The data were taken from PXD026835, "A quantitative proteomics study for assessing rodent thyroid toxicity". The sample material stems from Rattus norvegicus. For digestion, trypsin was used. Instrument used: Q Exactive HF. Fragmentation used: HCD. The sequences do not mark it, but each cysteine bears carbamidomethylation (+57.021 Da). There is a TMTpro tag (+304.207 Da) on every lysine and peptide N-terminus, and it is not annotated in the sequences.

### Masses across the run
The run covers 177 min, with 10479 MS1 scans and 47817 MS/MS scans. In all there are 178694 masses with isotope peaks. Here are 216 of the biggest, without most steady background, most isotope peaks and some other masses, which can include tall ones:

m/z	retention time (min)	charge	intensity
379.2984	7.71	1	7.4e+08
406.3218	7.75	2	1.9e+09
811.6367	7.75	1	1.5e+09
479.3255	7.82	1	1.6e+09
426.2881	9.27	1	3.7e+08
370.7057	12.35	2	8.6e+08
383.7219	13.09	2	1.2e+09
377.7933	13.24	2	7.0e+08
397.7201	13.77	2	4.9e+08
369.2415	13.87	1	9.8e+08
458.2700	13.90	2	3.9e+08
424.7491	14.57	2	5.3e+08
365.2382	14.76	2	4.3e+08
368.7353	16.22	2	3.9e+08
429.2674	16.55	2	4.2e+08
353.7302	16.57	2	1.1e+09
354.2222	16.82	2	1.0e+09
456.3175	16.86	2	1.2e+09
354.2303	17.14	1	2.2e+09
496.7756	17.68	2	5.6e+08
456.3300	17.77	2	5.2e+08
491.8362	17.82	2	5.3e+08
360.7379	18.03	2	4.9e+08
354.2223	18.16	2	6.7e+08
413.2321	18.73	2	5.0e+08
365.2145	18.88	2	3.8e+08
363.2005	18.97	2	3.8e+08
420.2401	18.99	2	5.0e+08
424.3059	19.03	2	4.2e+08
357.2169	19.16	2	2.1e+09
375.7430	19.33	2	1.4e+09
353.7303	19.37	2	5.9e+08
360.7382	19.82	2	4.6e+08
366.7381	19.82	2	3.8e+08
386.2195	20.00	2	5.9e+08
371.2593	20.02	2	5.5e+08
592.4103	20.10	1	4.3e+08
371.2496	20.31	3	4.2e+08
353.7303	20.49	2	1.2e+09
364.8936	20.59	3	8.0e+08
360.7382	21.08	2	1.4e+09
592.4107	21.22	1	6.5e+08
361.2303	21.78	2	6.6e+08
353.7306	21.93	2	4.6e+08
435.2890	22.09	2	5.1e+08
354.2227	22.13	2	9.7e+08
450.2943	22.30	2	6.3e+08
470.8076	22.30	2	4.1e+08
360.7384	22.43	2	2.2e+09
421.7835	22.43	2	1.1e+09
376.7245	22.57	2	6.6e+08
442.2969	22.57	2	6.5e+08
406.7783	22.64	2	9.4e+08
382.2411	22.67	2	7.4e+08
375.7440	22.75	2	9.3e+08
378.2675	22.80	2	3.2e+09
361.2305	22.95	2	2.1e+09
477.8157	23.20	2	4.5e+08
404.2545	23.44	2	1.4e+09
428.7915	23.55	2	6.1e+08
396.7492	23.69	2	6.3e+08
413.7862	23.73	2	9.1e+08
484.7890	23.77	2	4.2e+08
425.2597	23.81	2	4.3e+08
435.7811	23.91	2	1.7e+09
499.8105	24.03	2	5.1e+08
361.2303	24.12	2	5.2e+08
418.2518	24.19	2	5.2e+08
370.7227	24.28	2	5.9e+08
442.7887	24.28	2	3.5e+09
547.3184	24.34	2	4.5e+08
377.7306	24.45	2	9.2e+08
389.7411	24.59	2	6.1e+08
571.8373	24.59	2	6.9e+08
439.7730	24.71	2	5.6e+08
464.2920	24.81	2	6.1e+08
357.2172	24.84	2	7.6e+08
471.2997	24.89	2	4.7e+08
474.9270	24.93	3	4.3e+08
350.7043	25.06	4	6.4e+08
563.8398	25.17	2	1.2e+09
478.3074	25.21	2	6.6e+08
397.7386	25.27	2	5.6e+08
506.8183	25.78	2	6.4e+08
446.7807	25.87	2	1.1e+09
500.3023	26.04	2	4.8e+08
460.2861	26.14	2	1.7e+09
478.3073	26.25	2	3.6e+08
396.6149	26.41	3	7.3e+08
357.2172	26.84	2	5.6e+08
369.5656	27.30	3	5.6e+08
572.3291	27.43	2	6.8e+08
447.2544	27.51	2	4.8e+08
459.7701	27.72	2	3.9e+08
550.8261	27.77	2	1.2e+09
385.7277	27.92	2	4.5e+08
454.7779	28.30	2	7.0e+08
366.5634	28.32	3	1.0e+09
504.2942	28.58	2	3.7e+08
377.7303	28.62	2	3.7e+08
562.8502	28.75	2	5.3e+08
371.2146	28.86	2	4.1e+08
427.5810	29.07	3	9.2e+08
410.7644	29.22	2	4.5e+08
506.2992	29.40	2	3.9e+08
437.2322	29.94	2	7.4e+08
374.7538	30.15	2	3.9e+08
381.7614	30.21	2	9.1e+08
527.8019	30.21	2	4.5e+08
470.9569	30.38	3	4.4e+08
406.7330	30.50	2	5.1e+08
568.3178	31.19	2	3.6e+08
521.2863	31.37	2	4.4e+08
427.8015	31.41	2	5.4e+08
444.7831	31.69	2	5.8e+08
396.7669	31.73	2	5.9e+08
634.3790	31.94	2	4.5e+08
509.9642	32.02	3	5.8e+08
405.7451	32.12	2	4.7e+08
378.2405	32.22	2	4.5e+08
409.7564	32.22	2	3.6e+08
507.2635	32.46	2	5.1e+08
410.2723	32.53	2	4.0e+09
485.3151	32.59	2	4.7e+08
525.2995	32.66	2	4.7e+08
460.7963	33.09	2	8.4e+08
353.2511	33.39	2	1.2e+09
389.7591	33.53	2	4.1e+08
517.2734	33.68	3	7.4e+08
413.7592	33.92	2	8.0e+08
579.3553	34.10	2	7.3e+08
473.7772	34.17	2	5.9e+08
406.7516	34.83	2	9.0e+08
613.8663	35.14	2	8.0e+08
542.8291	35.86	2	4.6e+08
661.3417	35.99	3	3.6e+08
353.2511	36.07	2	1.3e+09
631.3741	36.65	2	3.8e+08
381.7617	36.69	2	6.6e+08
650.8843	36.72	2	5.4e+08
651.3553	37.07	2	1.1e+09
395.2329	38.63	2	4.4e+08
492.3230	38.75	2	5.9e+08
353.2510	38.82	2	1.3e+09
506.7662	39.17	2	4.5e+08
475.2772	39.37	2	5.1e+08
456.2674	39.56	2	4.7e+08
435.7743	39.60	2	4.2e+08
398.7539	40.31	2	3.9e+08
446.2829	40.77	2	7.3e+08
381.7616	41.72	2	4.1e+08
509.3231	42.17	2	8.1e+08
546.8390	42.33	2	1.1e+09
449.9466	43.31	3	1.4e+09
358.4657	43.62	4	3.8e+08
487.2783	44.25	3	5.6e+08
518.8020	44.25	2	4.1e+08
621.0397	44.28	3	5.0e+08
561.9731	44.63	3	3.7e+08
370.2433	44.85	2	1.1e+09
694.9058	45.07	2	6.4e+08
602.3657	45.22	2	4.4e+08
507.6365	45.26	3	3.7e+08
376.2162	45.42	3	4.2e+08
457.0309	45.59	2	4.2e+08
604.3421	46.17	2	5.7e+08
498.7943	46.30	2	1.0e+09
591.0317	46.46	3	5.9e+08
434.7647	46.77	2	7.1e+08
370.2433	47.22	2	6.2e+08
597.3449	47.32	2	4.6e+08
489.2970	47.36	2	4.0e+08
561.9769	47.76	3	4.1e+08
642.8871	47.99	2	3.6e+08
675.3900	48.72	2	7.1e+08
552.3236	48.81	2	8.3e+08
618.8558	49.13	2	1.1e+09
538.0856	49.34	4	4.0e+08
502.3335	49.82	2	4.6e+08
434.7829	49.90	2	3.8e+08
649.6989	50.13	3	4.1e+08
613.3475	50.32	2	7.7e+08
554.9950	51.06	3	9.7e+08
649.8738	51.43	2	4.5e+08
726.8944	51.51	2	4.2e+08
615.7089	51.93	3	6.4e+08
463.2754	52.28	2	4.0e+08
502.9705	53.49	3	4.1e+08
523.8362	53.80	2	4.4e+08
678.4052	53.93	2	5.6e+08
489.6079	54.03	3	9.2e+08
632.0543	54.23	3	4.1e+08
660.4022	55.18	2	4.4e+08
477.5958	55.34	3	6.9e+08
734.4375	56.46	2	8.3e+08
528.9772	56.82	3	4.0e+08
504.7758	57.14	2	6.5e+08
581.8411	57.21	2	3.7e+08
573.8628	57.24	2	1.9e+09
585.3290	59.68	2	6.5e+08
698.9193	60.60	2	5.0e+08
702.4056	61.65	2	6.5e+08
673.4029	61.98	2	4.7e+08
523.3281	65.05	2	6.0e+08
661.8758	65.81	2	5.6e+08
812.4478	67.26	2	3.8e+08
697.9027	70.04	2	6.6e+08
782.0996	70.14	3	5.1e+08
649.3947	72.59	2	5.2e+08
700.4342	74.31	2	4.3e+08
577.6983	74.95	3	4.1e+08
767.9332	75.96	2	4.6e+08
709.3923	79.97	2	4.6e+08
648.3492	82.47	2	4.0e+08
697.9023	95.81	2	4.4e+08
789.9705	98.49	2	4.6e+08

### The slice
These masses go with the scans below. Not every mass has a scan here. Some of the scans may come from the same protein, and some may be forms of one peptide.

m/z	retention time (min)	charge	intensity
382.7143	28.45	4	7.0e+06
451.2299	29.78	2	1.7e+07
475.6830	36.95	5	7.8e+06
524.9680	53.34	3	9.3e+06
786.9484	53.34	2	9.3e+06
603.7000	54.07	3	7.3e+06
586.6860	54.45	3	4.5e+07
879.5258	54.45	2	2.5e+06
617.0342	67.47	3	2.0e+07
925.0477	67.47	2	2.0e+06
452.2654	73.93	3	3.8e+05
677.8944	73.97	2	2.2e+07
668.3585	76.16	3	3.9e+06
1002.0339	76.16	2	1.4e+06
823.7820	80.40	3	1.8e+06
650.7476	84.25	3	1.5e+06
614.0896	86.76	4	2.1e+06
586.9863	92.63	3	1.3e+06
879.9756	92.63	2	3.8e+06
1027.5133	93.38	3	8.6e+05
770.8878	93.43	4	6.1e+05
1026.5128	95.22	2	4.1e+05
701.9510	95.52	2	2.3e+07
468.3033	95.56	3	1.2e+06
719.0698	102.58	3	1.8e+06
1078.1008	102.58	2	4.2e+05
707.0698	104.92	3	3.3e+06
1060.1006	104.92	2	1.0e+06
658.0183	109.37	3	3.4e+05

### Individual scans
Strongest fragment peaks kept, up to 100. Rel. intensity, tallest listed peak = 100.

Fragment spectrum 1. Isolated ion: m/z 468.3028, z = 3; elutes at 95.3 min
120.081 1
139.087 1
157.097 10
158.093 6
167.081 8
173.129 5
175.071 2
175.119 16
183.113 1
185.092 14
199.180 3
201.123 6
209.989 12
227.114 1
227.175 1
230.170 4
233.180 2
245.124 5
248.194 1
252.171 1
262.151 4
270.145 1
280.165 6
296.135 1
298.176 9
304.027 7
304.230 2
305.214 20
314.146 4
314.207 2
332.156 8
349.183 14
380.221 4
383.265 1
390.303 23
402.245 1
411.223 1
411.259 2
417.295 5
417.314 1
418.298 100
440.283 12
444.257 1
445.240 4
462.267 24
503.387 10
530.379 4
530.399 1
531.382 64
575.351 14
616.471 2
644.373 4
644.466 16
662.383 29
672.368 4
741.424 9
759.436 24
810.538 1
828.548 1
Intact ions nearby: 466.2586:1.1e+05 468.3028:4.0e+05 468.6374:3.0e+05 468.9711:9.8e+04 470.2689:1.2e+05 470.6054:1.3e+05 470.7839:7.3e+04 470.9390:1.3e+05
Putative IDs:
  LILPSIISSR (confidence 99%)
Source protein: Methanethiol oxidase (Selenbp1, Q8VIF7)
Marked peaks: {"157.10": "int PS-CO", "158.09": "y1-NH3", "167.08": "int PS-H2O", "173.13": "int SI-CO", "175.07": "int SS", "175.12": "y1", "183.11": "int SI-H2O", "185.09": "int PS", "199.18": "int IL-CO", "201.12": "int SI", "227.18": "int IL", "245.12": "y2-NH3", "262.15": "y2", "280.17": "int LPS-H2O", "298.18": "int LPS", "305.21": "cleaved tag", "314.21": "int SII", "332.16": "y3-NH3", "349.18": "y3", "380.22": "y7(2+)", "390.30": "a1", "411.26": "int ILPS", "418.30": "b1", "444.26": "y4-H2O", "445.24": "y4-NH3", "462.27": "y4", "503.39": "a2", "531.38": "b2", "575.35": "y5", "616.47": "a3", "644.37": "y6-H2O", "644.47": "b3", "662.38": "y6", "741.42": "y7-H2O", "759.44": "y7", "810.54": "b5-H2O", "828.55": "b5"}

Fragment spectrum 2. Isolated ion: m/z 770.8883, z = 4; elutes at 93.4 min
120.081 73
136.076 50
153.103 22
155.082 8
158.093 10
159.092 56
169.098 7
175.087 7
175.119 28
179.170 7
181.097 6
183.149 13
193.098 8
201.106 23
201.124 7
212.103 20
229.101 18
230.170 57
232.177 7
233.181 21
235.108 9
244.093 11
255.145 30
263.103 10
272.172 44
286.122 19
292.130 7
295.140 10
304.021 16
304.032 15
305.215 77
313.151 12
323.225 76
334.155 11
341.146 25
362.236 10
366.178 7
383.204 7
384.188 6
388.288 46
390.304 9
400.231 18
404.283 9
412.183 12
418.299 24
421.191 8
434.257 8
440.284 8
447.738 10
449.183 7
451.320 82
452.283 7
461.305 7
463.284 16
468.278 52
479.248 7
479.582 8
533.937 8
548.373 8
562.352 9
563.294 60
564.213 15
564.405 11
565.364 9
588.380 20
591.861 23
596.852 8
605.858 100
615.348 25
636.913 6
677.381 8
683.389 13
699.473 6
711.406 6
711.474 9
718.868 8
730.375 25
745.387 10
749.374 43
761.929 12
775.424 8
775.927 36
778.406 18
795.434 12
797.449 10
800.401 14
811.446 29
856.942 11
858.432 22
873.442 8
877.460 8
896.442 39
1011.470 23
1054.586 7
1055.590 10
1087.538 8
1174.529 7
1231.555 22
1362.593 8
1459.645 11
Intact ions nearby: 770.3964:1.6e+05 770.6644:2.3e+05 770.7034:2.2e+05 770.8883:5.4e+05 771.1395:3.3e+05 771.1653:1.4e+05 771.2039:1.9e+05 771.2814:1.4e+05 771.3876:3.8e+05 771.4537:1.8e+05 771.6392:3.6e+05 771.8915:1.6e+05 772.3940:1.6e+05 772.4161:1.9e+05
Putative IDs:
  GTWEKPGGEAPMGYDFWYQPR (confidence 99%)
Source protein: Methanethiol oxidase (Selenbp1, Q8VIF7)
Marked peaks: {"120.08": "imm. F", "136.08": "imm. Y", "158.09": "y1-NH3", "159.09": "imm. W", "175.12": "y1", "212.10": "int PGG", "244.09": "int GGE", "255.15": "y2-NH3", "272.17": "y2", "286.12": "int PMG", "305.22": "cleaved tag", "341.15": "int PGGE", "362.24": "b1", "383.20": "y3-NH3", "400.23": "y3", "412.18": "int PGGEA", "449.18": "int DFW", "463.28": "b2", "563.29": "y4", "564.21": "int PMGYD", "596.85": "b5-H2O(2+)", "605.86": "b5(2+)", "711.41": "b8(2+)", "749.37": "y5", "775.93": "b9(2+)", "778.41": "b4", "811.45": "b10(2+)", "896.44": "y6", "1011.47": "y7", "1174.53": "y8", "1231.56": "y9", "1362.59": "y10", "1459.65": "y11"}

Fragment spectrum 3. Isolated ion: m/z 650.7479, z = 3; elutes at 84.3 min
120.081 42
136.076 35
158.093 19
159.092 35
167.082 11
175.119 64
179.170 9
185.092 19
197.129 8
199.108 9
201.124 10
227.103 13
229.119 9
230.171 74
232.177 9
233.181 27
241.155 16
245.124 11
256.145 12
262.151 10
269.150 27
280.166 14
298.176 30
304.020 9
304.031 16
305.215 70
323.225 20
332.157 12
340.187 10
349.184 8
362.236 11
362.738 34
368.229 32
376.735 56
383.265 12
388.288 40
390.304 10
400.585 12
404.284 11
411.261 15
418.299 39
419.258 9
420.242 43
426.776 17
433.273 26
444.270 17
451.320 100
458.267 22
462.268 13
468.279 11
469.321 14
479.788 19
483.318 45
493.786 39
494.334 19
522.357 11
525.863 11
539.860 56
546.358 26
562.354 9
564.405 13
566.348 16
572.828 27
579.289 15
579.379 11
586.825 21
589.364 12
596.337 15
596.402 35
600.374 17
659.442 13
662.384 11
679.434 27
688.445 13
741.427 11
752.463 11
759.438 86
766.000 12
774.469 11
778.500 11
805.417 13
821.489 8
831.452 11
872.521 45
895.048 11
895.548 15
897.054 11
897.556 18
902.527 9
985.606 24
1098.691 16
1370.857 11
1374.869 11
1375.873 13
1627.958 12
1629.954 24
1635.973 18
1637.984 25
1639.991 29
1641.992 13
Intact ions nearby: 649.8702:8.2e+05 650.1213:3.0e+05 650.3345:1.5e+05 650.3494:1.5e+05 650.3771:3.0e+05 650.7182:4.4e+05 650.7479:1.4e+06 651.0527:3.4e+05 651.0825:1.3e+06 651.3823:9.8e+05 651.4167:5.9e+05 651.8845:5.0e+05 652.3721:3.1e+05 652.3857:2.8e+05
Relative to scan 1, the neutral mass is about 547.34 Da heavier. Recurring here: scan 1's y1, y2, y3, y4, y6 and y7. Moved by the same mass: that scan's b5 to 1375.87 (b7 here).
Putative IDs:
  DKLILPSIISSR (confidence 99%)
Source protein: Methanethiol oxidase (Selenbp1, Q8VIF7)
Marked peaks: {"158.09": "y1-NH3", "175.12": "y1", "245.12": "y2-NH3", "262.15": "y2", "280.17": "int LPS-H2O", "298.18": "int LPS", "305.22": "cleaved tag", "332.16": "y3-NH3", "349.18": "y3", "411.26": "int ILPS", "420.24": "b1", "426.78": "b2(2+)", "462.27": "y4", "483.32": "b3(2+)", "539.86": "b4(2+)", "596.40": "b5(2+)", "662.38": "y6", "679.43": "b7-H2O(2+)", "688.45": "b7(2+)", "741.43": "y7-H2O", "759.44": "y7", "766.00": "y11(2+)", "872.52": "y8", "985.61": "y9", "1098.69": "y10", "1375.87": "b7"}

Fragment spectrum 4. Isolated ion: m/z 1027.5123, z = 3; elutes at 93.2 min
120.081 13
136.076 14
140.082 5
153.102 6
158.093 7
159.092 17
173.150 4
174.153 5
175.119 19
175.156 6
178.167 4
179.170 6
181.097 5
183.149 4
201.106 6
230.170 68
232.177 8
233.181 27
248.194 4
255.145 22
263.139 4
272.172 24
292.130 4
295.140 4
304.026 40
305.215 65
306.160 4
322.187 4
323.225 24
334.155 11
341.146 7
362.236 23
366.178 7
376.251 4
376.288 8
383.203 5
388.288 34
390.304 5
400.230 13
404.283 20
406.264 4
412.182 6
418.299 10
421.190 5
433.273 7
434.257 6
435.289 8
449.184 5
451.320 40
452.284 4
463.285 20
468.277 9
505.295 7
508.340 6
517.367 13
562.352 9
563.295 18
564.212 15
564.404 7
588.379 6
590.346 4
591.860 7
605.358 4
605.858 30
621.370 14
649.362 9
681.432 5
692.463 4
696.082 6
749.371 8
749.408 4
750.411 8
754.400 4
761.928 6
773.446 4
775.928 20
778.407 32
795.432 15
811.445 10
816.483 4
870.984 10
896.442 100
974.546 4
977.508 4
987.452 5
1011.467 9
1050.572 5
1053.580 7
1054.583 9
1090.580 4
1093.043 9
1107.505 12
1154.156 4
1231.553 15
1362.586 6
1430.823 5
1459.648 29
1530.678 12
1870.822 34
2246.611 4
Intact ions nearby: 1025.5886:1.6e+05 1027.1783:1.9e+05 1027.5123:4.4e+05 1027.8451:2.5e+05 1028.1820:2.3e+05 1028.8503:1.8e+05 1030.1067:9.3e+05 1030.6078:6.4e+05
Same neutral mass as scan 2, in a different charge state and at about the same time. Recurring here: that scan's y3, y4, y5, y6, y7, y9, y10 and y11.
Putative IDs:
  GTWEKPGGEAPMGYDFWYQPR (confidence 99%)
Source protein: Methanethiol oxidase (Selenbp1, Q8VIF7)
Marked peaks: {"120.08": "imm. F", "136.08": "imm. Y", "158.09": "y1-NH3", "159.09": "imm. W", "175.12": "y1", "255.15": "y2-NH3", "272.17": "y2", "292.13": "int YQ", "305.22": "cleaved tag", "306.16": "int FW-CO", "334.16": "int FW", "341.15": "int PGGE", "362.24": "b1", "383.20": "y3-NH3", "400.23": "y3", "412.18": "int PGGEA", "435.29": "a2", "449.18": "int DFW", "463.29": "b2", "562.35": "int EK", "563.30": "y4", "564.21": "int PMGYD", "605.86": "b5(2+)", "621.37": "a3", "649.36": "b3", "749.37": "y5", "750.41": "a4", "775.93": "b9(2+)", "778.41": "b4", "811.45": "b10(2+)", "896.44": "y6", "1011.47": "y7", "1093.04": "b15(2+)", "1231.55": "y9", "1362.59": "y10", "1459.65": "y11", "1530.68": "y12", "1870.82": "y16"}

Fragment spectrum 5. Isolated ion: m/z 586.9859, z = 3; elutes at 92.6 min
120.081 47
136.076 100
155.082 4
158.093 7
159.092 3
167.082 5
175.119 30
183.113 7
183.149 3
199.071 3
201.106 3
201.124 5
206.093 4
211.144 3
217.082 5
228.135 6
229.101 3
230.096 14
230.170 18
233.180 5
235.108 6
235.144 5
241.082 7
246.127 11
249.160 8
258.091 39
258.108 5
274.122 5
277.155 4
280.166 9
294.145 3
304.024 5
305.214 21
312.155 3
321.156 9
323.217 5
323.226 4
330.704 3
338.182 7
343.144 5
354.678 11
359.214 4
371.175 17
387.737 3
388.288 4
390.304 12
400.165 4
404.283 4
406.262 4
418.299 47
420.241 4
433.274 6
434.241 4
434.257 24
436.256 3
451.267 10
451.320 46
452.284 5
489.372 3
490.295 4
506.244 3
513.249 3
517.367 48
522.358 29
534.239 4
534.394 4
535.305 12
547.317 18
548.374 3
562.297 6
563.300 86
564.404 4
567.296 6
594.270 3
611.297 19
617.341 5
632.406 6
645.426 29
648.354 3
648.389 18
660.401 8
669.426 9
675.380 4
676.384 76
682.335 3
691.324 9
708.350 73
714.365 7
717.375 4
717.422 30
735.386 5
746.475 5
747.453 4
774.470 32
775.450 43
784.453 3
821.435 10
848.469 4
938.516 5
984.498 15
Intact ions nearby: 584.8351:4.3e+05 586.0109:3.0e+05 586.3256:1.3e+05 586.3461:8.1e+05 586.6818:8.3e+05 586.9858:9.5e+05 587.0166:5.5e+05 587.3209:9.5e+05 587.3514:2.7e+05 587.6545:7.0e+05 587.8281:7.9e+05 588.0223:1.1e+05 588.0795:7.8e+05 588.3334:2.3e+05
Putative IDs:
  EEIVYLPCIYR (confidence 99%)
Source protein: Methanethiol oxidase (Selenbp1, Q8VIF7)
Marked peaks: {"136.08": "imm. Y", "158.09": "y1-NH3", "175.12": "y1", "183.15": "int LP-CO", "211.14": "int LP", "230.10": "int PC-CO", "246.13": "int CI-CO", "249.16": "int YL-CO", "258.09": "int PC", "274.12": "int CI", "277.16": "int YL", "305.21": "cleaved tag", "321.16": "y2-NH3", "338.18": "y2", "354.68": "y5(2+)", "371.18": "int LPC", "406.26": "a1", "434.24": "y3-NH3", "434.26": "b1", "451.27": "y3", "534.24": "int YLPC", "535.31": "a2", "563.30": "b2", "594.27": "y4-NH3", "611.30": "y4", "648.39": "a3", "676.38": "b3", "691.32": "y5-NH3", "708.35": "y5", "747.45": "a4", "775.45": "b4", "821.44": "y6", "938.52": "b5", "984.50": "y7"}

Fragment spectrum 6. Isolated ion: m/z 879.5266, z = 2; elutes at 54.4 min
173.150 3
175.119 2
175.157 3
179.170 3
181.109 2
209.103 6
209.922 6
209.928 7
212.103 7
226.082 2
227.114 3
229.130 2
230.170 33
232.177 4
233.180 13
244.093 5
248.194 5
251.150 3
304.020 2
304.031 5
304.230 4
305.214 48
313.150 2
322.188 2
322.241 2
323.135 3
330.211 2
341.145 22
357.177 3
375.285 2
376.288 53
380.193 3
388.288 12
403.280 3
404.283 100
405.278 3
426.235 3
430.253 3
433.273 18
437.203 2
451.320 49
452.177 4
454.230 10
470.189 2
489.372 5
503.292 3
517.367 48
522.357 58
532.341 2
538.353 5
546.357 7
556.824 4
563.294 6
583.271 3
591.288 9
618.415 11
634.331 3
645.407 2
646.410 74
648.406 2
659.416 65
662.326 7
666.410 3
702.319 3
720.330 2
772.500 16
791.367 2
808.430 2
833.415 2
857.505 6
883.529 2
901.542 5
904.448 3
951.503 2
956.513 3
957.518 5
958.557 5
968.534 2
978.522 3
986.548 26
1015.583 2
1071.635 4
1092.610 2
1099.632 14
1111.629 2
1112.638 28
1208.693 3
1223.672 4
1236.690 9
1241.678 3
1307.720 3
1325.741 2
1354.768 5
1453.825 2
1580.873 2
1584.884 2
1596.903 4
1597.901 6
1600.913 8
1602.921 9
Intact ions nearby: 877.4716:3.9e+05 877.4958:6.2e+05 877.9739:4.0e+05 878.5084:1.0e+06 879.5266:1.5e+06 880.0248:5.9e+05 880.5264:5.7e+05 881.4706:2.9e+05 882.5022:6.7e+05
Putative IDs:
  VIEPNEIHAK (confidence 99%)
Source protein: Methanethiol oxidase (Selenbp1, Q8VIF7)
Marked peaks: {"181.11": "int HA-CO", "209.10": "int HA", "212.10": "int PN", "226.08": "int NE-H2O", "244.09": "int NE", "251.15": "int IH", "305.21": "cleaved tag", "322.19": "int IHA", "323.14": "int EPN-H2O", "341.15": "int EPN", "357.18": "int NEI", "376.29": "a1", "380.19": "int EIH", "404.28": "b1", "451.32": "y1", "454.23": "int IEPN", "470.19": "int EPNE", "489.37": "a2", "517.37": "b2", "522.36": "y2", "556.82": "y7(2+)", "591.29": "int PNEIH", "618.42": "a3", "646.41": "b3", "659.42": "y3", "662.33": "int PNEIHA", "772.50": "y4", "857.51": "b5", "883.53": "y5-H2O", "901.54": "y5", "958.56": "a6", "968.53": "b6-H2O", "986.55": "b6", "1015.58": "y6", "1071.64": "a7", "1099.63": "b7", "1112.64": "y7", "1208.69": "a8", "1223.67": "y8-H2O", "1236.69": "b8", "1241.68": "y8", "1307.72": "b9", "1354.77": "y9"}

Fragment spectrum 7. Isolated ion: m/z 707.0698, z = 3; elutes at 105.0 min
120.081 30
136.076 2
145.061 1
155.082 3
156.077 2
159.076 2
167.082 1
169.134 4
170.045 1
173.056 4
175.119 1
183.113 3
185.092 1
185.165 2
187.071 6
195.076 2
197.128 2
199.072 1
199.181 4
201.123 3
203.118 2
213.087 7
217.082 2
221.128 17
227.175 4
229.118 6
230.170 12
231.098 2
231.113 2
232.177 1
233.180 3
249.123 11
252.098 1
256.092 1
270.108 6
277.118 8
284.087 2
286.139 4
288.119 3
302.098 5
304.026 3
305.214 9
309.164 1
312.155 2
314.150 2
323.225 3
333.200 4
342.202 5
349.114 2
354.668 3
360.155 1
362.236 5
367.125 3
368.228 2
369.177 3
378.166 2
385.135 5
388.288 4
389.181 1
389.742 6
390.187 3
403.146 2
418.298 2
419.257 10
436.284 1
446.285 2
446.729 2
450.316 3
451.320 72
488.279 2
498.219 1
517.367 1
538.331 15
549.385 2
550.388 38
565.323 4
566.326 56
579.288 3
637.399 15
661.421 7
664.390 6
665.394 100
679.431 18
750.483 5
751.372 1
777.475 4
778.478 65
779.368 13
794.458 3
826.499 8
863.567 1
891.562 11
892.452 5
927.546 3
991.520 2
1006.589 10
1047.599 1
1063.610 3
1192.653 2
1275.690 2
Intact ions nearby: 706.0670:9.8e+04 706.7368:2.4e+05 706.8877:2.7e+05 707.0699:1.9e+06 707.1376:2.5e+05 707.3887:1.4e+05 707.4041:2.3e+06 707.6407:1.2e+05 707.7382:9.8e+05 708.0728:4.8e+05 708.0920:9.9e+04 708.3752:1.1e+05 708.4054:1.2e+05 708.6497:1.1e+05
Putative IDs:
  GGFVLLDGETFEVK (confidence 99%)
Source protein: Methanethiol oxidase (Selenbp1, Q8VIF7)
Marked peaks: {"120.08": "imm. F", "145.06": "int DG-CO", "159.08": "int GE-CO", "173.06": "int DG", "187.07": "int GE", "199.18": "int LL-CO", "201.12": "int LD-CO", "213.09": "int ET-H2O", "221.13": "int TF-CO", "227.18": "int LL", "229.12": "int LD", "231.10": "int ET", "231.11": "int TF-H2O", "249.12": "int TF", "270.11": "int GET-H2O", "277.12": "int FE", "284.09": "int DGE-H2O", "286.14": "int LDG", "288.12": "int GET", "302.10": "int DGE", "305.21": "cleaved tag", "342.20": "int LLD", "360.16": "int ETF-H2O", "362.24": "b1", "378.17": "int ETF", "403.15": "int DGET", "419.26": "b2", "451.32": "y1", "538.33": "a3", "550.39": "y2", "566.33": "b3", "637.40": "a4", "661.42": "y3-H2O", "665.39": "b4", "679.43": "y3", "750.48": "a5", "778.48": "b5", "826.50": "y4", "863.57": "a6", "891.56": "b6", "927.55": "y5", "1006.59": "b7", "1063.61": "b8", "1192.65": "b9", "1275.69": "b10-H2O"}

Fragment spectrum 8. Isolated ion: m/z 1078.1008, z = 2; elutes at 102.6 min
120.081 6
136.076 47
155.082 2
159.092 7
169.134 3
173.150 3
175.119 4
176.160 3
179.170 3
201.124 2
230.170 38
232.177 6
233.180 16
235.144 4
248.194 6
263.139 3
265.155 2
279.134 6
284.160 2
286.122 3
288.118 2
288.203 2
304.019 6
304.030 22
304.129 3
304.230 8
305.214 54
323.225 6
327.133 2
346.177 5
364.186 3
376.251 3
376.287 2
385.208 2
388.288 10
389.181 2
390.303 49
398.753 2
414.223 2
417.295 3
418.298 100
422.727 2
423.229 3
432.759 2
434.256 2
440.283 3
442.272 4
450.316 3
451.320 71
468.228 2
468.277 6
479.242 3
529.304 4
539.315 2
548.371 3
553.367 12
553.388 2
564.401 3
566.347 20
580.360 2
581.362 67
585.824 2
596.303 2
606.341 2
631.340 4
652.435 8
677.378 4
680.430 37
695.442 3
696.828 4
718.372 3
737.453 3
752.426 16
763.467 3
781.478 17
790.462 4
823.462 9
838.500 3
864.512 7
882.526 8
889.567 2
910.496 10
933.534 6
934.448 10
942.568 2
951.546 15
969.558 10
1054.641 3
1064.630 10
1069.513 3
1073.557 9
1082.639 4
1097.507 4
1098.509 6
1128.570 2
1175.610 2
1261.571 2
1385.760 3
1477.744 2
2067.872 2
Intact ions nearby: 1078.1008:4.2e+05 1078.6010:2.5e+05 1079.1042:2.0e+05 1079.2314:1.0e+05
Putative IDs:
  LYVTTSLYSAWDK (confidence 99%)
Source protein: Methanethiol oxidase (Selenbp1, Q8VIF7)
Marked peaks: {"136.08": "imm. Y", "159.09": "imm. W", "201.12": "int VT", "235.14": "int YV-CO", "263.14": "int YV", "305.21": "cleaved tag", "346.18": "int YVT-H2O", "364.19": "int YVT", "390.30": "a1", "418.30": "b1", "451.32": "y1", "553.37": "a2", "566.35": "y2", "581.36": "b2", "652.44": "a3", "680.43": "b3", "752.43": "y3", "763.47": "b4-H2O", "781.48": "b4", "823.46": "y4", "864.51": "b5-H2O", "882.53": "b5", "910.50": "y5", "951.55": "b6-H2O", "969.56": "b6", "1054.64": "a7", "1064.63": "b7-H2O", "1073.56": "y6", "1082.64": "b7", "1385.76": "b10-H2O"}

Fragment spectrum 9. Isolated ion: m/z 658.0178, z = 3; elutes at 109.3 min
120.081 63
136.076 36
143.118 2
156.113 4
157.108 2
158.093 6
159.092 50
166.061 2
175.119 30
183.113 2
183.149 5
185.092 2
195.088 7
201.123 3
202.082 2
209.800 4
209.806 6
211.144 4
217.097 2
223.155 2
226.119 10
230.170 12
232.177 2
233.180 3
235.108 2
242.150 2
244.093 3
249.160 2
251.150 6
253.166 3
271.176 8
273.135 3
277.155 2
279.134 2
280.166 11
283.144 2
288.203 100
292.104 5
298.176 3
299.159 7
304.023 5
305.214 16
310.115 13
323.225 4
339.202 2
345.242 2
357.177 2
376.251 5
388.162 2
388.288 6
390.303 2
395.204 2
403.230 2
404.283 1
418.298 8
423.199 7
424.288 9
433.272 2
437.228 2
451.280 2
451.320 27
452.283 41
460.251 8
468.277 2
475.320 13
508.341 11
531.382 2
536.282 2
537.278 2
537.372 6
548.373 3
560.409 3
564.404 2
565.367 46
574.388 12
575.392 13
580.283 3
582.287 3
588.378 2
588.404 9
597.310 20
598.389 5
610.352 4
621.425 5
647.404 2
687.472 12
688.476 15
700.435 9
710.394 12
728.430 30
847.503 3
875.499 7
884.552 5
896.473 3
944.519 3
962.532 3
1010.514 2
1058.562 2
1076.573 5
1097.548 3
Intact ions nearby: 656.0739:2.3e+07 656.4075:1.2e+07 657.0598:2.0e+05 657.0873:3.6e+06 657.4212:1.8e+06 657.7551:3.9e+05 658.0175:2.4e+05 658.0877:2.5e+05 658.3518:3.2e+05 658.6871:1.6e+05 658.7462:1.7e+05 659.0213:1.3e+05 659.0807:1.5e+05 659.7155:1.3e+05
Putative IDs:
  FLYFSNWLHGDIR (confidence 99%)
Source protein: Methanethiol oxidase (Selenbp1, Q8VIF7)
Marked peaks: {"120.08": "imm. F", "136.08": "imm. Y", "157.11": "y1-H2O", "158.09": "y1-NH3", "159.09": "imm. W", "175.12": "y1", "195.09": "int HG", "202.08": "int SN", "217.10": "int FS-H2O", "223.16": "int LH-CO", "235.11": "int FS", "249.16": "int LY-CO", "251.15": "int LH", "271.18": "y2-NH3", "277.16": "int LY", "288.20": "y2", "299.16": "y5(2+)", "305.21": "cleaved tag", "310.12": "int HGD", "388.16": "int SNW", "403.23": "y3", "423.20": "int LHGD", "424.29": "a1", "437.23": "int WLH", "452.28": "b1", "460.25": "y4", "537.37": "a2", "565.37": "b2", "580.28": "y5-NH3", "597.31": "y5", "700.44": "a3", "710.39": "y6", "728.43": "b3", "847.50": "a4", "875.50": "b4", "896.47": "y7", "944.52": "b5-H2O", "962.53": "b5", "1010.51": "y8", "1058.56": "b6-H2O", "1076.57": "b6", "1097.55": "y9"}

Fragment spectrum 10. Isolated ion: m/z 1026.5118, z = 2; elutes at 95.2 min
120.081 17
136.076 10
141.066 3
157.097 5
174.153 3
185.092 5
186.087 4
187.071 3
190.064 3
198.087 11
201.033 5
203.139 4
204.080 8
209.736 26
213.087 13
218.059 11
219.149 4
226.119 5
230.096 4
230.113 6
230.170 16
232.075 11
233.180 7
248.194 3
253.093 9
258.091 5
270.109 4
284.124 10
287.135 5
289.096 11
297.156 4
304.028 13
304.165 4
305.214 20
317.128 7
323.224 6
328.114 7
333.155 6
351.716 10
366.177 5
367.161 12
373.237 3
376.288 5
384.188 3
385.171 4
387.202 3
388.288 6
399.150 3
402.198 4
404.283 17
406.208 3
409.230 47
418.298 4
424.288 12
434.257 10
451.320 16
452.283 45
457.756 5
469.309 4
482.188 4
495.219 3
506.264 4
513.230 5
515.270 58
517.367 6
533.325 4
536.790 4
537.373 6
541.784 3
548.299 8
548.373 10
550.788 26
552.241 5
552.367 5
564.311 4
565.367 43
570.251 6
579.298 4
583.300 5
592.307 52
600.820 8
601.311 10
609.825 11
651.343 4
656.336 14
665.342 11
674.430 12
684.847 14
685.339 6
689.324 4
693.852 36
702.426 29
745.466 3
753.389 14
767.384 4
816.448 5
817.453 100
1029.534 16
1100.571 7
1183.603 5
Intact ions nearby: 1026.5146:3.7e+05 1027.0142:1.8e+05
Putative IDs:
  FLHDPDATQGFVGCAL (confidence 99%)
Source protein: Methanethiol oxidase (Selenbp1, Q8VIF7)
Marked peaks: {"120.08": "imm. F", "157.10": "int VG", "185.09": "int DP-CO", "186.09": "int QG", "187.07": "int DA", "190.06": "int GC-CO", "203.14": "y2", "204.08": "int CA-CO", "213.09": "int DP", "218.06": "int GC", "230.11": "int TQ", "232.08": "int CA", "253.09": "int HD", "284.12": "int PDA", "287.14": "int TQG", "289.10": "int GCA", "304.17": "int GFV", "305.21": "cleaved tag", "317.13": "int VGC", "328.11": "int DPD", "333.16": "int QGF", "366.18": "int LHD", "385.17": "int PDAT", "399.15": "int DPDA", "424.29": "a1", "452.28": "b1", "513.23": "int PDATQ", "537.37": "a2", "565.37": "b2", "570.25": "int PDATQG", "592.31": "b8-H2O(2+)", "601.31": "b8(2+)", "656.34": "b9-H2O(2+)", "665.34": "b9(2+)", "674.43": "a3", "684.85": "b10-H2O(2+)", "685.34": "b10-NH3(2+)", "693.85": "b10(2+)", "702.43": "b3", "767.38": "b11(2+)", "817.45": "b4", "1029.53": "b6", "1100.57": "b7", "1183.60": "b8-H2O"}

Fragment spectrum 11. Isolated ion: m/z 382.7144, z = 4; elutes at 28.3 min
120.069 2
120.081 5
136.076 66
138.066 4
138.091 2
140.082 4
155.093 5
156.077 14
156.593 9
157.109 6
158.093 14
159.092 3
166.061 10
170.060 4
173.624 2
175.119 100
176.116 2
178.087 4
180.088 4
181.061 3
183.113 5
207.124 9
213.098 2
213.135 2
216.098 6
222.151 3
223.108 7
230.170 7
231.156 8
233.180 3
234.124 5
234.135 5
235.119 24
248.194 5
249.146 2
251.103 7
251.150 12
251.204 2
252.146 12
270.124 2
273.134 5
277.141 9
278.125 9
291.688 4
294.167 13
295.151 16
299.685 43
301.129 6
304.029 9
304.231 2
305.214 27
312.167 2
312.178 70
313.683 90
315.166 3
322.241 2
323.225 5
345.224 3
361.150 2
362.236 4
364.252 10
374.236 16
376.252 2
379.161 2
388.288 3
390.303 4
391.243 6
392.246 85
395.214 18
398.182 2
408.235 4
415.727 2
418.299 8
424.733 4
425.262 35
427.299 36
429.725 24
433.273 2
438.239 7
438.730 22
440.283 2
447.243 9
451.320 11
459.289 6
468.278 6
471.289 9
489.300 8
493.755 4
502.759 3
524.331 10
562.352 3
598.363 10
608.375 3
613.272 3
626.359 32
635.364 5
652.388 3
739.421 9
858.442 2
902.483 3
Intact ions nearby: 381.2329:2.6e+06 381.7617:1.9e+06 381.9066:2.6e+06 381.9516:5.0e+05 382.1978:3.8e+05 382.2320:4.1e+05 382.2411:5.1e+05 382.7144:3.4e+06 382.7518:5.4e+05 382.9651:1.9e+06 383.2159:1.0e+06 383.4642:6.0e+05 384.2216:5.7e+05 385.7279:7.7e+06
Putative IDs:
  SPHYSQVIHR (confidence 99%)
Source protein: Methanethiol oxidase (Selenbp1, Q8VIF7)
Marked peaks: {"136.08": "imm. Y", "156.59": "y2(2+)", "157.11": "y1-H2O", "158.09": "y1-NH3", "175.12": "y1", "207.12": "int PH-CO", "213.14": "y3(2+)", "216.10": "int SQ", "223.11": "int YS-CO", "235.12": "int PH", "251.10": "int YS", "251.15": "int IH", "273.13": "int HY-CO", "294.17": "y2-H2O", "295.15": "y2-NH3", "301.13": "int HY", "305.21": "cleaved tag", "312.18": "y2", "313.68": "b3(2+)", "315.17": "int SQV", "361.15": "int YSQ-H2O", "364.25": "a1", "379.16": "int YSQ", "392.25": "b1", "395.21": "b4(2+)", "398.18": "int PHY", "408.24": "y3-NH3", "425.26": "y3", "429.73": "b5-H2O(2+)", "438.73": "b5(2+)", "471.29": "b2-H2O", "489.30": "b2", "493.76": "b6-H2O(2+)", "502.76": "b6(2+)", "524.33": "y4", "598.36": "a3", "613.27": "int PHYSQ", "626.36": "b3", "635.36": "y5-NH3", "652.39": "y5", "739.42": "y6", "858.44": "b5-H2O", "902.48": "y7"}

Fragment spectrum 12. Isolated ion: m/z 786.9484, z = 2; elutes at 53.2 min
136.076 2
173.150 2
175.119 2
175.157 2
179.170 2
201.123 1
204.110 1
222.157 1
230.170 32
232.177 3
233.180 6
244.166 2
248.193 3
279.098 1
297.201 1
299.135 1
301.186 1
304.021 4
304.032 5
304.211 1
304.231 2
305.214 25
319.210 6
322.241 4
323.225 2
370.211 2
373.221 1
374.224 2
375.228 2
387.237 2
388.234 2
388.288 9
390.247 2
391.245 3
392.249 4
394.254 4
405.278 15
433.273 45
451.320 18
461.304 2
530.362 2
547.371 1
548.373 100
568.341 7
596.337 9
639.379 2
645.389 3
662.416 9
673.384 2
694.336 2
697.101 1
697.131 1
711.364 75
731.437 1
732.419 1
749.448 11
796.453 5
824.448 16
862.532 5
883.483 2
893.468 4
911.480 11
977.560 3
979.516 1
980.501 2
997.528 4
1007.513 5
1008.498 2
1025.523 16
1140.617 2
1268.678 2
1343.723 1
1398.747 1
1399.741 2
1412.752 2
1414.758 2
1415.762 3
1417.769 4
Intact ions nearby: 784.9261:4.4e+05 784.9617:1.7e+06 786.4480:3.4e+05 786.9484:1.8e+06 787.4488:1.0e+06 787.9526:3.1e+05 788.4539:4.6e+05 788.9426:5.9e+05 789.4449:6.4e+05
Putative IDs:
  QYDISNPK (confidence 99%)
Source protein: Methanethiol oxidase (Selenbp1, Q8VIF7)
Marked peaks: {"136.08": "imm. Y", "201.12": "int IS", "279.10": "int YD", "299.14": "int SNP", "305.21": "cleaved tag", "375.23": "y4(2+)", "405.28": "a1", "433.27": "b1", "451.32": "y1", "530.36": "y2-H2O", "548.37": "y2", "568.34": "a2", "596.34": "b2", "645.39": "y3-NH3", "662.42": "y3", "694.34": "b3-NH3", "711.36": "b3", "731.44": "y4-H2O", "732.42": "y4-NH3", "749.45": "y4", "796.45": "a4", "824.45": "b4", "862.53": "y5", "883.48": "a5", "893.47": "b5-H2O", "911.48": "b5", "977.56": "y6", "997.53": "a6", "1007.51": "b6-H2O", "1008.50": "b6-NH3", "1025.52": "b6", "1140.62": "y7"}

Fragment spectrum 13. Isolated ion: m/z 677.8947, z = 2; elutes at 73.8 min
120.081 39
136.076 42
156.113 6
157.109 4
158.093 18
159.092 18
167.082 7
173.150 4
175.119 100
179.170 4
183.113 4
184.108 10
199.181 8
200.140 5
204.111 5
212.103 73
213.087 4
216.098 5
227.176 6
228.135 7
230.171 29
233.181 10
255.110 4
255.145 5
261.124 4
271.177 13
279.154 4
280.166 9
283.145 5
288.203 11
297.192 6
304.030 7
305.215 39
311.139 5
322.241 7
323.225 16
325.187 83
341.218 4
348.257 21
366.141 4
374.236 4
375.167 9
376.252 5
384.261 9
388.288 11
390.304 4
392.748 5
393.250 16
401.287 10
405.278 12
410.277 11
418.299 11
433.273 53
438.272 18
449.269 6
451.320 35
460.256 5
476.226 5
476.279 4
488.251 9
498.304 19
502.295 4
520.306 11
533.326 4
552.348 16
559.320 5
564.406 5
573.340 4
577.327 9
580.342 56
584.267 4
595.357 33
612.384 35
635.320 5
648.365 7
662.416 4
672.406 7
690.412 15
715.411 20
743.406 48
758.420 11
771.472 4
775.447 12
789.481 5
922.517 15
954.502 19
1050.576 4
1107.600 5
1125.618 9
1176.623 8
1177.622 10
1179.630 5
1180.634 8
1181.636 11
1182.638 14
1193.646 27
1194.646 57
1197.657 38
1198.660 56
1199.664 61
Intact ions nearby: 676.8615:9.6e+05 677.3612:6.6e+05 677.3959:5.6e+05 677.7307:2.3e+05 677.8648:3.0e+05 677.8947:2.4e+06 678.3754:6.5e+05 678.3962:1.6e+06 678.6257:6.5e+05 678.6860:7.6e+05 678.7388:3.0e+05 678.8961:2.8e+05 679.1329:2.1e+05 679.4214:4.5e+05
Putative IDs:
  QFYPNLIR (confidence 99%)
Source protein: Methanethiol oxidase (Selenbp1, Q8VIF7)
Marked peaks: {"120.08": "imm. F", "136.08": "imm. Y", "157.11": "y1-H2O", "158.09": "y1-NH3", "175.12": "y1", "271.18": "y2-NH3", "288.20": "y2", "305.22": "cleaved tag", "325.19": "int PNL", "341.22": "int NLI", "375.17": "int YPN", "384.26": "y3-NH3", "401.29": "y3", "405.28": "a1", "433.27": "b1", "438.27": "int PNLI", "488.25": "int YPNL", "498.30": "y4-NH3", "552.35": "a2", "580.34": "b2", "595.36": "y5-NH3", "612.38": "y5", "715.41": "a3", "743.41": "b3", "758.42": "y6-NH3", "775.45": "y6", "922.52": "y7", "954.50": "b5"}

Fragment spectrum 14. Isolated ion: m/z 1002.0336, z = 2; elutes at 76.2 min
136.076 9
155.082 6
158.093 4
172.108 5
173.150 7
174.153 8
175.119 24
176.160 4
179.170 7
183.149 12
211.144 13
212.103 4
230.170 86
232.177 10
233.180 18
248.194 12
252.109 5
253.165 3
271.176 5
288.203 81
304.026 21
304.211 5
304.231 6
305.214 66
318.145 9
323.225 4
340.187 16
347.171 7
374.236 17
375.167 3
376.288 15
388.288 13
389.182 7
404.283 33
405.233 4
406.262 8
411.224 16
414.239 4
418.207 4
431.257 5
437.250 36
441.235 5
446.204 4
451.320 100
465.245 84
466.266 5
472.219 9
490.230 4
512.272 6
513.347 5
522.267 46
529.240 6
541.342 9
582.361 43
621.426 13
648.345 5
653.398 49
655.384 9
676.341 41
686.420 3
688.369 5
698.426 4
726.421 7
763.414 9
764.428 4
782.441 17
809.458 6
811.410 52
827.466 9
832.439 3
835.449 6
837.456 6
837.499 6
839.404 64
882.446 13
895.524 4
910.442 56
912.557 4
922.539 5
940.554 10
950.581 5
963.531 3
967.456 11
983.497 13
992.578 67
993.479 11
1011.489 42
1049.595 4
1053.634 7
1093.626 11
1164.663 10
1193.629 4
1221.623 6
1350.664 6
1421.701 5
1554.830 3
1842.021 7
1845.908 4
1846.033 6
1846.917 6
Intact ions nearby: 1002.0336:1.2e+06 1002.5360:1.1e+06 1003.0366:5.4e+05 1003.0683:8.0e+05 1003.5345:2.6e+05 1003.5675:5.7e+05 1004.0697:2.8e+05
Putative IDs:
  CGPGYATPLEAMK (confidence 99%)
Source protein: Methanethiol oxidase (Selenbp1, Q8VIF7)
Marked peaks: {"136.08": "imm. Y", "155.08": "int GP", "183.15": "int PL-CO", "211.14": "int PL", "212.10": "int GPG", "305.21": "cleaved tag", "318.15": "int PGY", "340.19": "int PLE", "375.17": "int GPGY", "389.18": "int PGYA", "411.22": "int PLEA", "437.25": "a1", "441.24": "int TPLE", "451.32": "y1", "465.25": "b1", "490.23": "int PGYAT", "522.27": "b2", "582.36": "y2", "648.35": "a4", "653.40": "y3", "676.34": "b4", "764.43": "y4-H2O", "782.44": "y4", "811.41": "a5", "839.40": "b5", "882.45": "a6", "895.52": "y5", "910.44": "b6", "983.50": "a7", "992.58": "y6", "993.48": "b7-H2O", "1011.49": "b7", "1093.63": "y7", "1164.66": "y8", "1193.63": "a9", "1221.62": "b9", "1350.66": "b10", "1421.70": "b11"}

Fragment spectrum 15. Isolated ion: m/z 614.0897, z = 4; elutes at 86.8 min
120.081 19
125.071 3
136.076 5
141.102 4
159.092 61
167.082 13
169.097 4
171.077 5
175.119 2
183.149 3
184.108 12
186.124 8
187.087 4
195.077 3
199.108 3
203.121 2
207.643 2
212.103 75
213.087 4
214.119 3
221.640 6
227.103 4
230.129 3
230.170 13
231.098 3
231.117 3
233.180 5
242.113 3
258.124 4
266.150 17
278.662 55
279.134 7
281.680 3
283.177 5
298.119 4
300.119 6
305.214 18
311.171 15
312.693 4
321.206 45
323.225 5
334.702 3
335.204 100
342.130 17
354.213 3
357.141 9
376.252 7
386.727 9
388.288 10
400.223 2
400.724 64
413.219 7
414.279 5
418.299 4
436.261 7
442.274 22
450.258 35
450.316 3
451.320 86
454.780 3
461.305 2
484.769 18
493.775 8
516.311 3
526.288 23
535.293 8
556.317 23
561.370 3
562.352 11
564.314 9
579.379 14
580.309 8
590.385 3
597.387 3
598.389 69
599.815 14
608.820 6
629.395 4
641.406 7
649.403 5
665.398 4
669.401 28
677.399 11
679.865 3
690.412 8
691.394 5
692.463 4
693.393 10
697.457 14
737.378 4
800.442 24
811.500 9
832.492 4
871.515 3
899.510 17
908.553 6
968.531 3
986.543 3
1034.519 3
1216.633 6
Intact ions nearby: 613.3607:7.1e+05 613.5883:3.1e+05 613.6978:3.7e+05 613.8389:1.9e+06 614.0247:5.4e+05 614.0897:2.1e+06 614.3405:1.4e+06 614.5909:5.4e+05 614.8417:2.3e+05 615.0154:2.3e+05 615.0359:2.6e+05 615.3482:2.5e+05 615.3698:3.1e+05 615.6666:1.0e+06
Putative IDs:
  HNIMVSTEWAAPNVFK selected as M+1 (confidence 99%)
Source protein: Methanethiol oxidase (Selenbp1, Q8VIF7)
Marked peaks: {"120.08": "imm. F", "141.10": "int AP-CO", "159.09": "imm. W", "169.10": "int AP", "184.11": "int PN-CO", "186.12": "int NV-CO", "203.12": "int MV-CO", "212.10": "int PN", "213.09": "int TE-H2O", "214.12": "int NV", "221.64": "b1(2+)", "230.13": "int WA-CO", "231.10": "int TE", "231.12": "int MV", "258.12": "int WA", "278.66": "b2(2+)", "305.21": "cleaved tag", "311.17": "int PNV", "335.20": "b3(2+)", "400.72": "b4(2+)", "414.28": "a1", "442.27": "b1", "450.26": "b5(2+)", "451.32": "y1", "454.78": "y5(2+)", "484.77": "b6-H2O(2+)", "493.78": "b6(2+)", "535.29": "b7-H2O(2+)", "556.32": "b2", "598.39": "y2", "599.82": "b8-H2O(2+)", "608.82": "b8(2+)", "641.41": "a3", "669.40": "b3", "697.46": "y3", "737.38": "b10(2+)", "800.44": "b4", "811.50": "y4", "871.52": "a5", "899.51": "b5", "908.55": "y5", "968.53": "b6-H2O", "986.54": "b6", "1216.63": "b8"}

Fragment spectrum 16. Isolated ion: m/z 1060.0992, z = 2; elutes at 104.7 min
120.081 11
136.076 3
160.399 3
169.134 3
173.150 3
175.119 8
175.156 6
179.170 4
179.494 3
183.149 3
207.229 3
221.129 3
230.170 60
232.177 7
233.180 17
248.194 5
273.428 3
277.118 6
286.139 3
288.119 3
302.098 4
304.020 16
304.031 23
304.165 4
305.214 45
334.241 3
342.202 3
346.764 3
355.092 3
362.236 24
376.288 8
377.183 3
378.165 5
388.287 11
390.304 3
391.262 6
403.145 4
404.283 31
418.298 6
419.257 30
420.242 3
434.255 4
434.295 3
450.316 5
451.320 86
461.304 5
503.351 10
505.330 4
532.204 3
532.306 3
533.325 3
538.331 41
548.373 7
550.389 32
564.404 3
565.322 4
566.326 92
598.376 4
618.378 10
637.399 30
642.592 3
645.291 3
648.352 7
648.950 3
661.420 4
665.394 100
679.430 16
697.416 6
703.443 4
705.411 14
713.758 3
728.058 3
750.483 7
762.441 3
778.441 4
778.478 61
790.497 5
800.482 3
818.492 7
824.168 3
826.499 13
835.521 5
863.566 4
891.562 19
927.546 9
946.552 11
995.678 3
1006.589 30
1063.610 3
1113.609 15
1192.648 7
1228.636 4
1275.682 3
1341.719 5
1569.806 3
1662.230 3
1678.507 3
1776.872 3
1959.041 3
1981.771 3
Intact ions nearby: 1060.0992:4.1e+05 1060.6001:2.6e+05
The same neutral mass as scan 7, in a different charge state and at about the same time. The peaks in common include scan 7's b7, b8, b9, y1, y2, y3, y4 and y5.
Putative IDs:
  GGFVLLDGETFEVK (confidence 99%)
Source protein: Methanethiol oxidase (Selenbp1, Q8VIF7)
Marked peaks: {"120.08": "imm. F", "277.12": "int FE", "286.14": "int LDG", "288.12": "int GET", "302.10": "int DGE", "304.17": "int GFV", "305.21": "cleaved tag", "334.24": "a1", "342.20": "int LLD", "362.24": "b1", "378.17": "int ETF", "391.26": "a2", "403.15": "int DGET", "419.26": "b2", "434.30": "y1-NH3", "451.32": "y1", "538.33": "a3", "550.39": "y2", "566.33": "b3", "637.40": "a4", "661.42": "y3-H2O", "665.39": "b4", "679.43": "y3", "750.48": "a5", "778.48": "b5", "826.50": "y4", "863.57": "a6", "891.56": "b6", "927.55": "y5", "1006.59": "b7", "1063.61": "b8", "1113.61": "y7", "1192.65": "b9", "1228.64": "y8", "1275.68": "b10-H2O", "1341.72": "y9", "1569.81": "b12"}

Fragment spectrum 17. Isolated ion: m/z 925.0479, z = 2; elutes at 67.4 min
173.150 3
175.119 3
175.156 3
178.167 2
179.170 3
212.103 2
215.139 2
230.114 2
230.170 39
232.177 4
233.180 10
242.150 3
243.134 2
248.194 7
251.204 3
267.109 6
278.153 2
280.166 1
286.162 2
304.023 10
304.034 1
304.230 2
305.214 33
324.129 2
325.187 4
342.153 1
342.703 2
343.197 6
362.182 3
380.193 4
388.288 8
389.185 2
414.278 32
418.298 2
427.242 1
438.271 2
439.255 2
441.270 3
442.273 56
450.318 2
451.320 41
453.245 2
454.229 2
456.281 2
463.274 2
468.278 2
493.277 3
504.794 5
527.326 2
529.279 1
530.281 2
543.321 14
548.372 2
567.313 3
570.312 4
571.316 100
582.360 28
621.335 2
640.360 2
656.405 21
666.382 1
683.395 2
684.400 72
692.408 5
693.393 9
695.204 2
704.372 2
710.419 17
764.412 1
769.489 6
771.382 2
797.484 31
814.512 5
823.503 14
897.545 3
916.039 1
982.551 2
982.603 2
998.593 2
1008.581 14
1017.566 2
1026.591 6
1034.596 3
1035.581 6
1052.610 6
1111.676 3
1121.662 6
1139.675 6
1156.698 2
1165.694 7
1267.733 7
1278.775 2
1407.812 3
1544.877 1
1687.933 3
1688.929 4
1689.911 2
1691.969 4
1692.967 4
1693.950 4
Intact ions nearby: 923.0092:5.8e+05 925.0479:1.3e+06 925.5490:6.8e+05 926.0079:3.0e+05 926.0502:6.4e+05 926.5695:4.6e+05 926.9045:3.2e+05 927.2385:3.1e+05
Putative IDs:
  HEIIQTLQMK (confidence 99%)
Source protein: Methanethiol oxidase (Selenbp1, Q8VIF7)
Marked peaks: {"212.10": "int QT-H2O", "215.14": "int TL", "230.11": "int QT", "242.15": "int IQ", "243.13": "int EI", "305.21": "cleaved tag", "325.19": "int IQT-H2O", "343.20": "int IQT", "414.28": "a1", "442.27": "b1", "451.32": "y1", "456.28": "int IIQT", "463.27": "b5(2+)", "504.79": "b6-H2O(2+)", "543.32": "a2", "571.32": "b2", "582.36": "y2", "656.41": "a3", "684.40": "b3", "692.41": "y3-H2O", "693.39": "y3-NH3", "710.42": "y3", "769.49": "a4", "797.48": "b4", "823.50": "y4", "916.04": "precursor-H2O(2+)", "998.59": "a6", "1008.58": "b6-H2O", "1026.59": "b6", "1034.60": "y6-H2O", "1035.58": "y6-NH3", "1052.61": "y6", "1111.68": "a7", "1121.66": "b7-H2O", "1139.68": "b7", "1165.69": "y7", "1267.73": "b8", "1278.78": "y8", "1407.81": "y9"}

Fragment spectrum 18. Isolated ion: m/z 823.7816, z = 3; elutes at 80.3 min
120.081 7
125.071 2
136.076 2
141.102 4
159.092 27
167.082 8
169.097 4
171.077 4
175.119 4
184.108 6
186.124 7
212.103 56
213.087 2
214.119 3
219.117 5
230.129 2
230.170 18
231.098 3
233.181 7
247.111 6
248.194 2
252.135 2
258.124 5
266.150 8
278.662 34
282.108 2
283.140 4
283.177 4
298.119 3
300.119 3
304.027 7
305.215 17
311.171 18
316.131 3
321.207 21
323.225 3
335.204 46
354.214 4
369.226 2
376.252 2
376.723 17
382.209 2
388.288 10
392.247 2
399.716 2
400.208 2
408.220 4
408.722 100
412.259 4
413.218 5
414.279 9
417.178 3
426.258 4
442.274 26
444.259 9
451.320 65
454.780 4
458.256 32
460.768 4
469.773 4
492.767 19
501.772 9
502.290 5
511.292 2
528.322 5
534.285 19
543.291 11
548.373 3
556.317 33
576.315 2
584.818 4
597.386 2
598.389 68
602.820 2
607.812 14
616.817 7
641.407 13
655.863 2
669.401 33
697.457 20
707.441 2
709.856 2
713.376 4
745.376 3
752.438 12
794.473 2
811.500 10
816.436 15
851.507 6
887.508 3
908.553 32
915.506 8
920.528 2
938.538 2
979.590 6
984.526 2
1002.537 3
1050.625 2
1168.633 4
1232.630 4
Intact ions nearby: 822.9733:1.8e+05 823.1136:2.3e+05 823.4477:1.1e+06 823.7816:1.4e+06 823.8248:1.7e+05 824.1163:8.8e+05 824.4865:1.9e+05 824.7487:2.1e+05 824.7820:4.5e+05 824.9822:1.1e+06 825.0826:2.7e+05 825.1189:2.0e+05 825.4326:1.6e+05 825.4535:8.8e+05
Putative IDs:
  HNIM(ox)VSTEWAAPNVFK selected as M+1 (confidence 99%)
Source protein: Methanethiol oxidase (Selenbp1, Q8VIF7)
Marked peaks: {"120.08": "imm. F", "141.10": "int AP-CO", "159.09": "imm. W", "169.10": "int AP", "184.11": "int PN-CO", "186.12": "int NV-CO", "212.10": "int PN", "213.09": "int TE-H2O", "214.12": "int NV", "219.12": "int M(ox)V-CO", "230.13": "int WA-CO", "231.10": "int TE", "247.11": "int M(ox)V", "258.12": "int WA", "278.66": "b2(2+)", "283.14": "int APN", "298.12": "int EW-H2O", "305.22": "cleaved tag", "311.17": "int PNV", "316.13": "int EW", "335.20": "b3(2+)", "382.21": "int APNV", "399.72": "b4-H2O(2+)", "400.21": "b4-NH3(2+)", "408.72": "b4(2+)", "414.28": "a1", "417.18": "int TEW", "442.27": "b1", "451.32": "y1", "454.78": "y5(2+)", "458.26": "b5(2+)", "492.77": "b6-H2O(2+)", "501.77": "b6(2+)", "528.32": "a2", "543.29": "b7-H2O(2+)", "556.32": "b2", "598.39": "y2", "607.81": "b8-H2O(2+)", "616.82": "b8(2+)", "641.41": "a3", "669.40": "b3", "697.46": "y3", "709.86": "b9(2+)", "745.38": "b10(2+)", "752.44": "b4-CH4SO", "794.47": "y4-NH3", "811.50": "y4", "816.44": "b4", "851.51": "b5-CH4SO", "887.51": "a5", "908.55": "y5", "915.51": "b5", "938.54": "b6-CH4SO", "979.59": "y6", "984.53": "b6-H2O", "1002.54": "b6", "1050.63": "y7", "1168.63": "b8-CH4SO", "1232.63": "b8"}

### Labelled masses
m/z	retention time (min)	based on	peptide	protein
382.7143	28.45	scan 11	SPHYSQVIHR	Selenbp1
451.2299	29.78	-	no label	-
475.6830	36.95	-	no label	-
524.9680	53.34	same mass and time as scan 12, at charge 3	QYDISNPK	Selenbp1
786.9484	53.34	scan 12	QYDISNPK	Selenbp1
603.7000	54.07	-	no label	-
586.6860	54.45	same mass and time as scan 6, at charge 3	VIEPNEIHAK	Selenbp1
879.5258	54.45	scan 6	VIEPNEIHAK	Selenbp1
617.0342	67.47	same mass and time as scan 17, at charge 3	HEIIQTLQMK	Selenbp1
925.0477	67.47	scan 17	HEIIQTLQMK	Selenbp1
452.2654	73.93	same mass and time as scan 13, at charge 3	QFYPNLIR	Selenbp1
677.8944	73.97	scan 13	QFYPNLIR	Selenbp1
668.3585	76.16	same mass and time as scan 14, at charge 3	CGPGYATPLEAMK	Selenbp1
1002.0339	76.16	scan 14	CGPGYATPLEAMK	Selenbp1
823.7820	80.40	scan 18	HNIM(ox)VSTEWAAPNVFK selected as M+1	Selenbp1
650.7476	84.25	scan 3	DKLILPSIISSR	Selenbp1
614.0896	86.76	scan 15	HNIMVSTEWAAPNVFK selected as M+1	Selenbp1
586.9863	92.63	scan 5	EEIVYLPCIYR	Selenbp1
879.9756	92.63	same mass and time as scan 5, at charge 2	EEIVYLPCIYR	Selenbp1
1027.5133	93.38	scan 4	GTWEKPGGEAPMGYDFWYQPR	Selenbp1
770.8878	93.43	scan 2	GTWEKPGGEAPMGYDFWYQPR	Selenbp1
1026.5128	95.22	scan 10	FLHDPDATQGFVGCAL	Selenbp1
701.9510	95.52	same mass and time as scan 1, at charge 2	LILPSIISSR	Selenbp1
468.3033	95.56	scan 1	LILPSIISSR	Selenbp1
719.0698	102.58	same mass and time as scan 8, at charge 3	LYVTTSLYSAWDK	Selenbp1
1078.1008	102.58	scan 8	LYVTTSLYSAWDK	Selenbp1
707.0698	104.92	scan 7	GGFVLLDGETFEVK	Selenbp1
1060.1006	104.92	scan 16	GGFVLLDGETFEVK	Selenbp1
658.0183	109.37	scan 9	FLYFSNWLHGDIR	Selenbp1

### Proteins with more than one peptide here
- Scans 1, 2, 3, 4, 5, 6, 7, 8, 9, 10, 11, 12, 13, 14, 15, 16, 17 and 18: 15 peptides of Methanethiol oxidase (Selenbp1, Q8VIF7). These scans cover residues 8-20, 24-34, 53-62, 92-103, 121-130, 161-211, 236-245, 255-270, 321-341 and 399-419 of its 472 residues.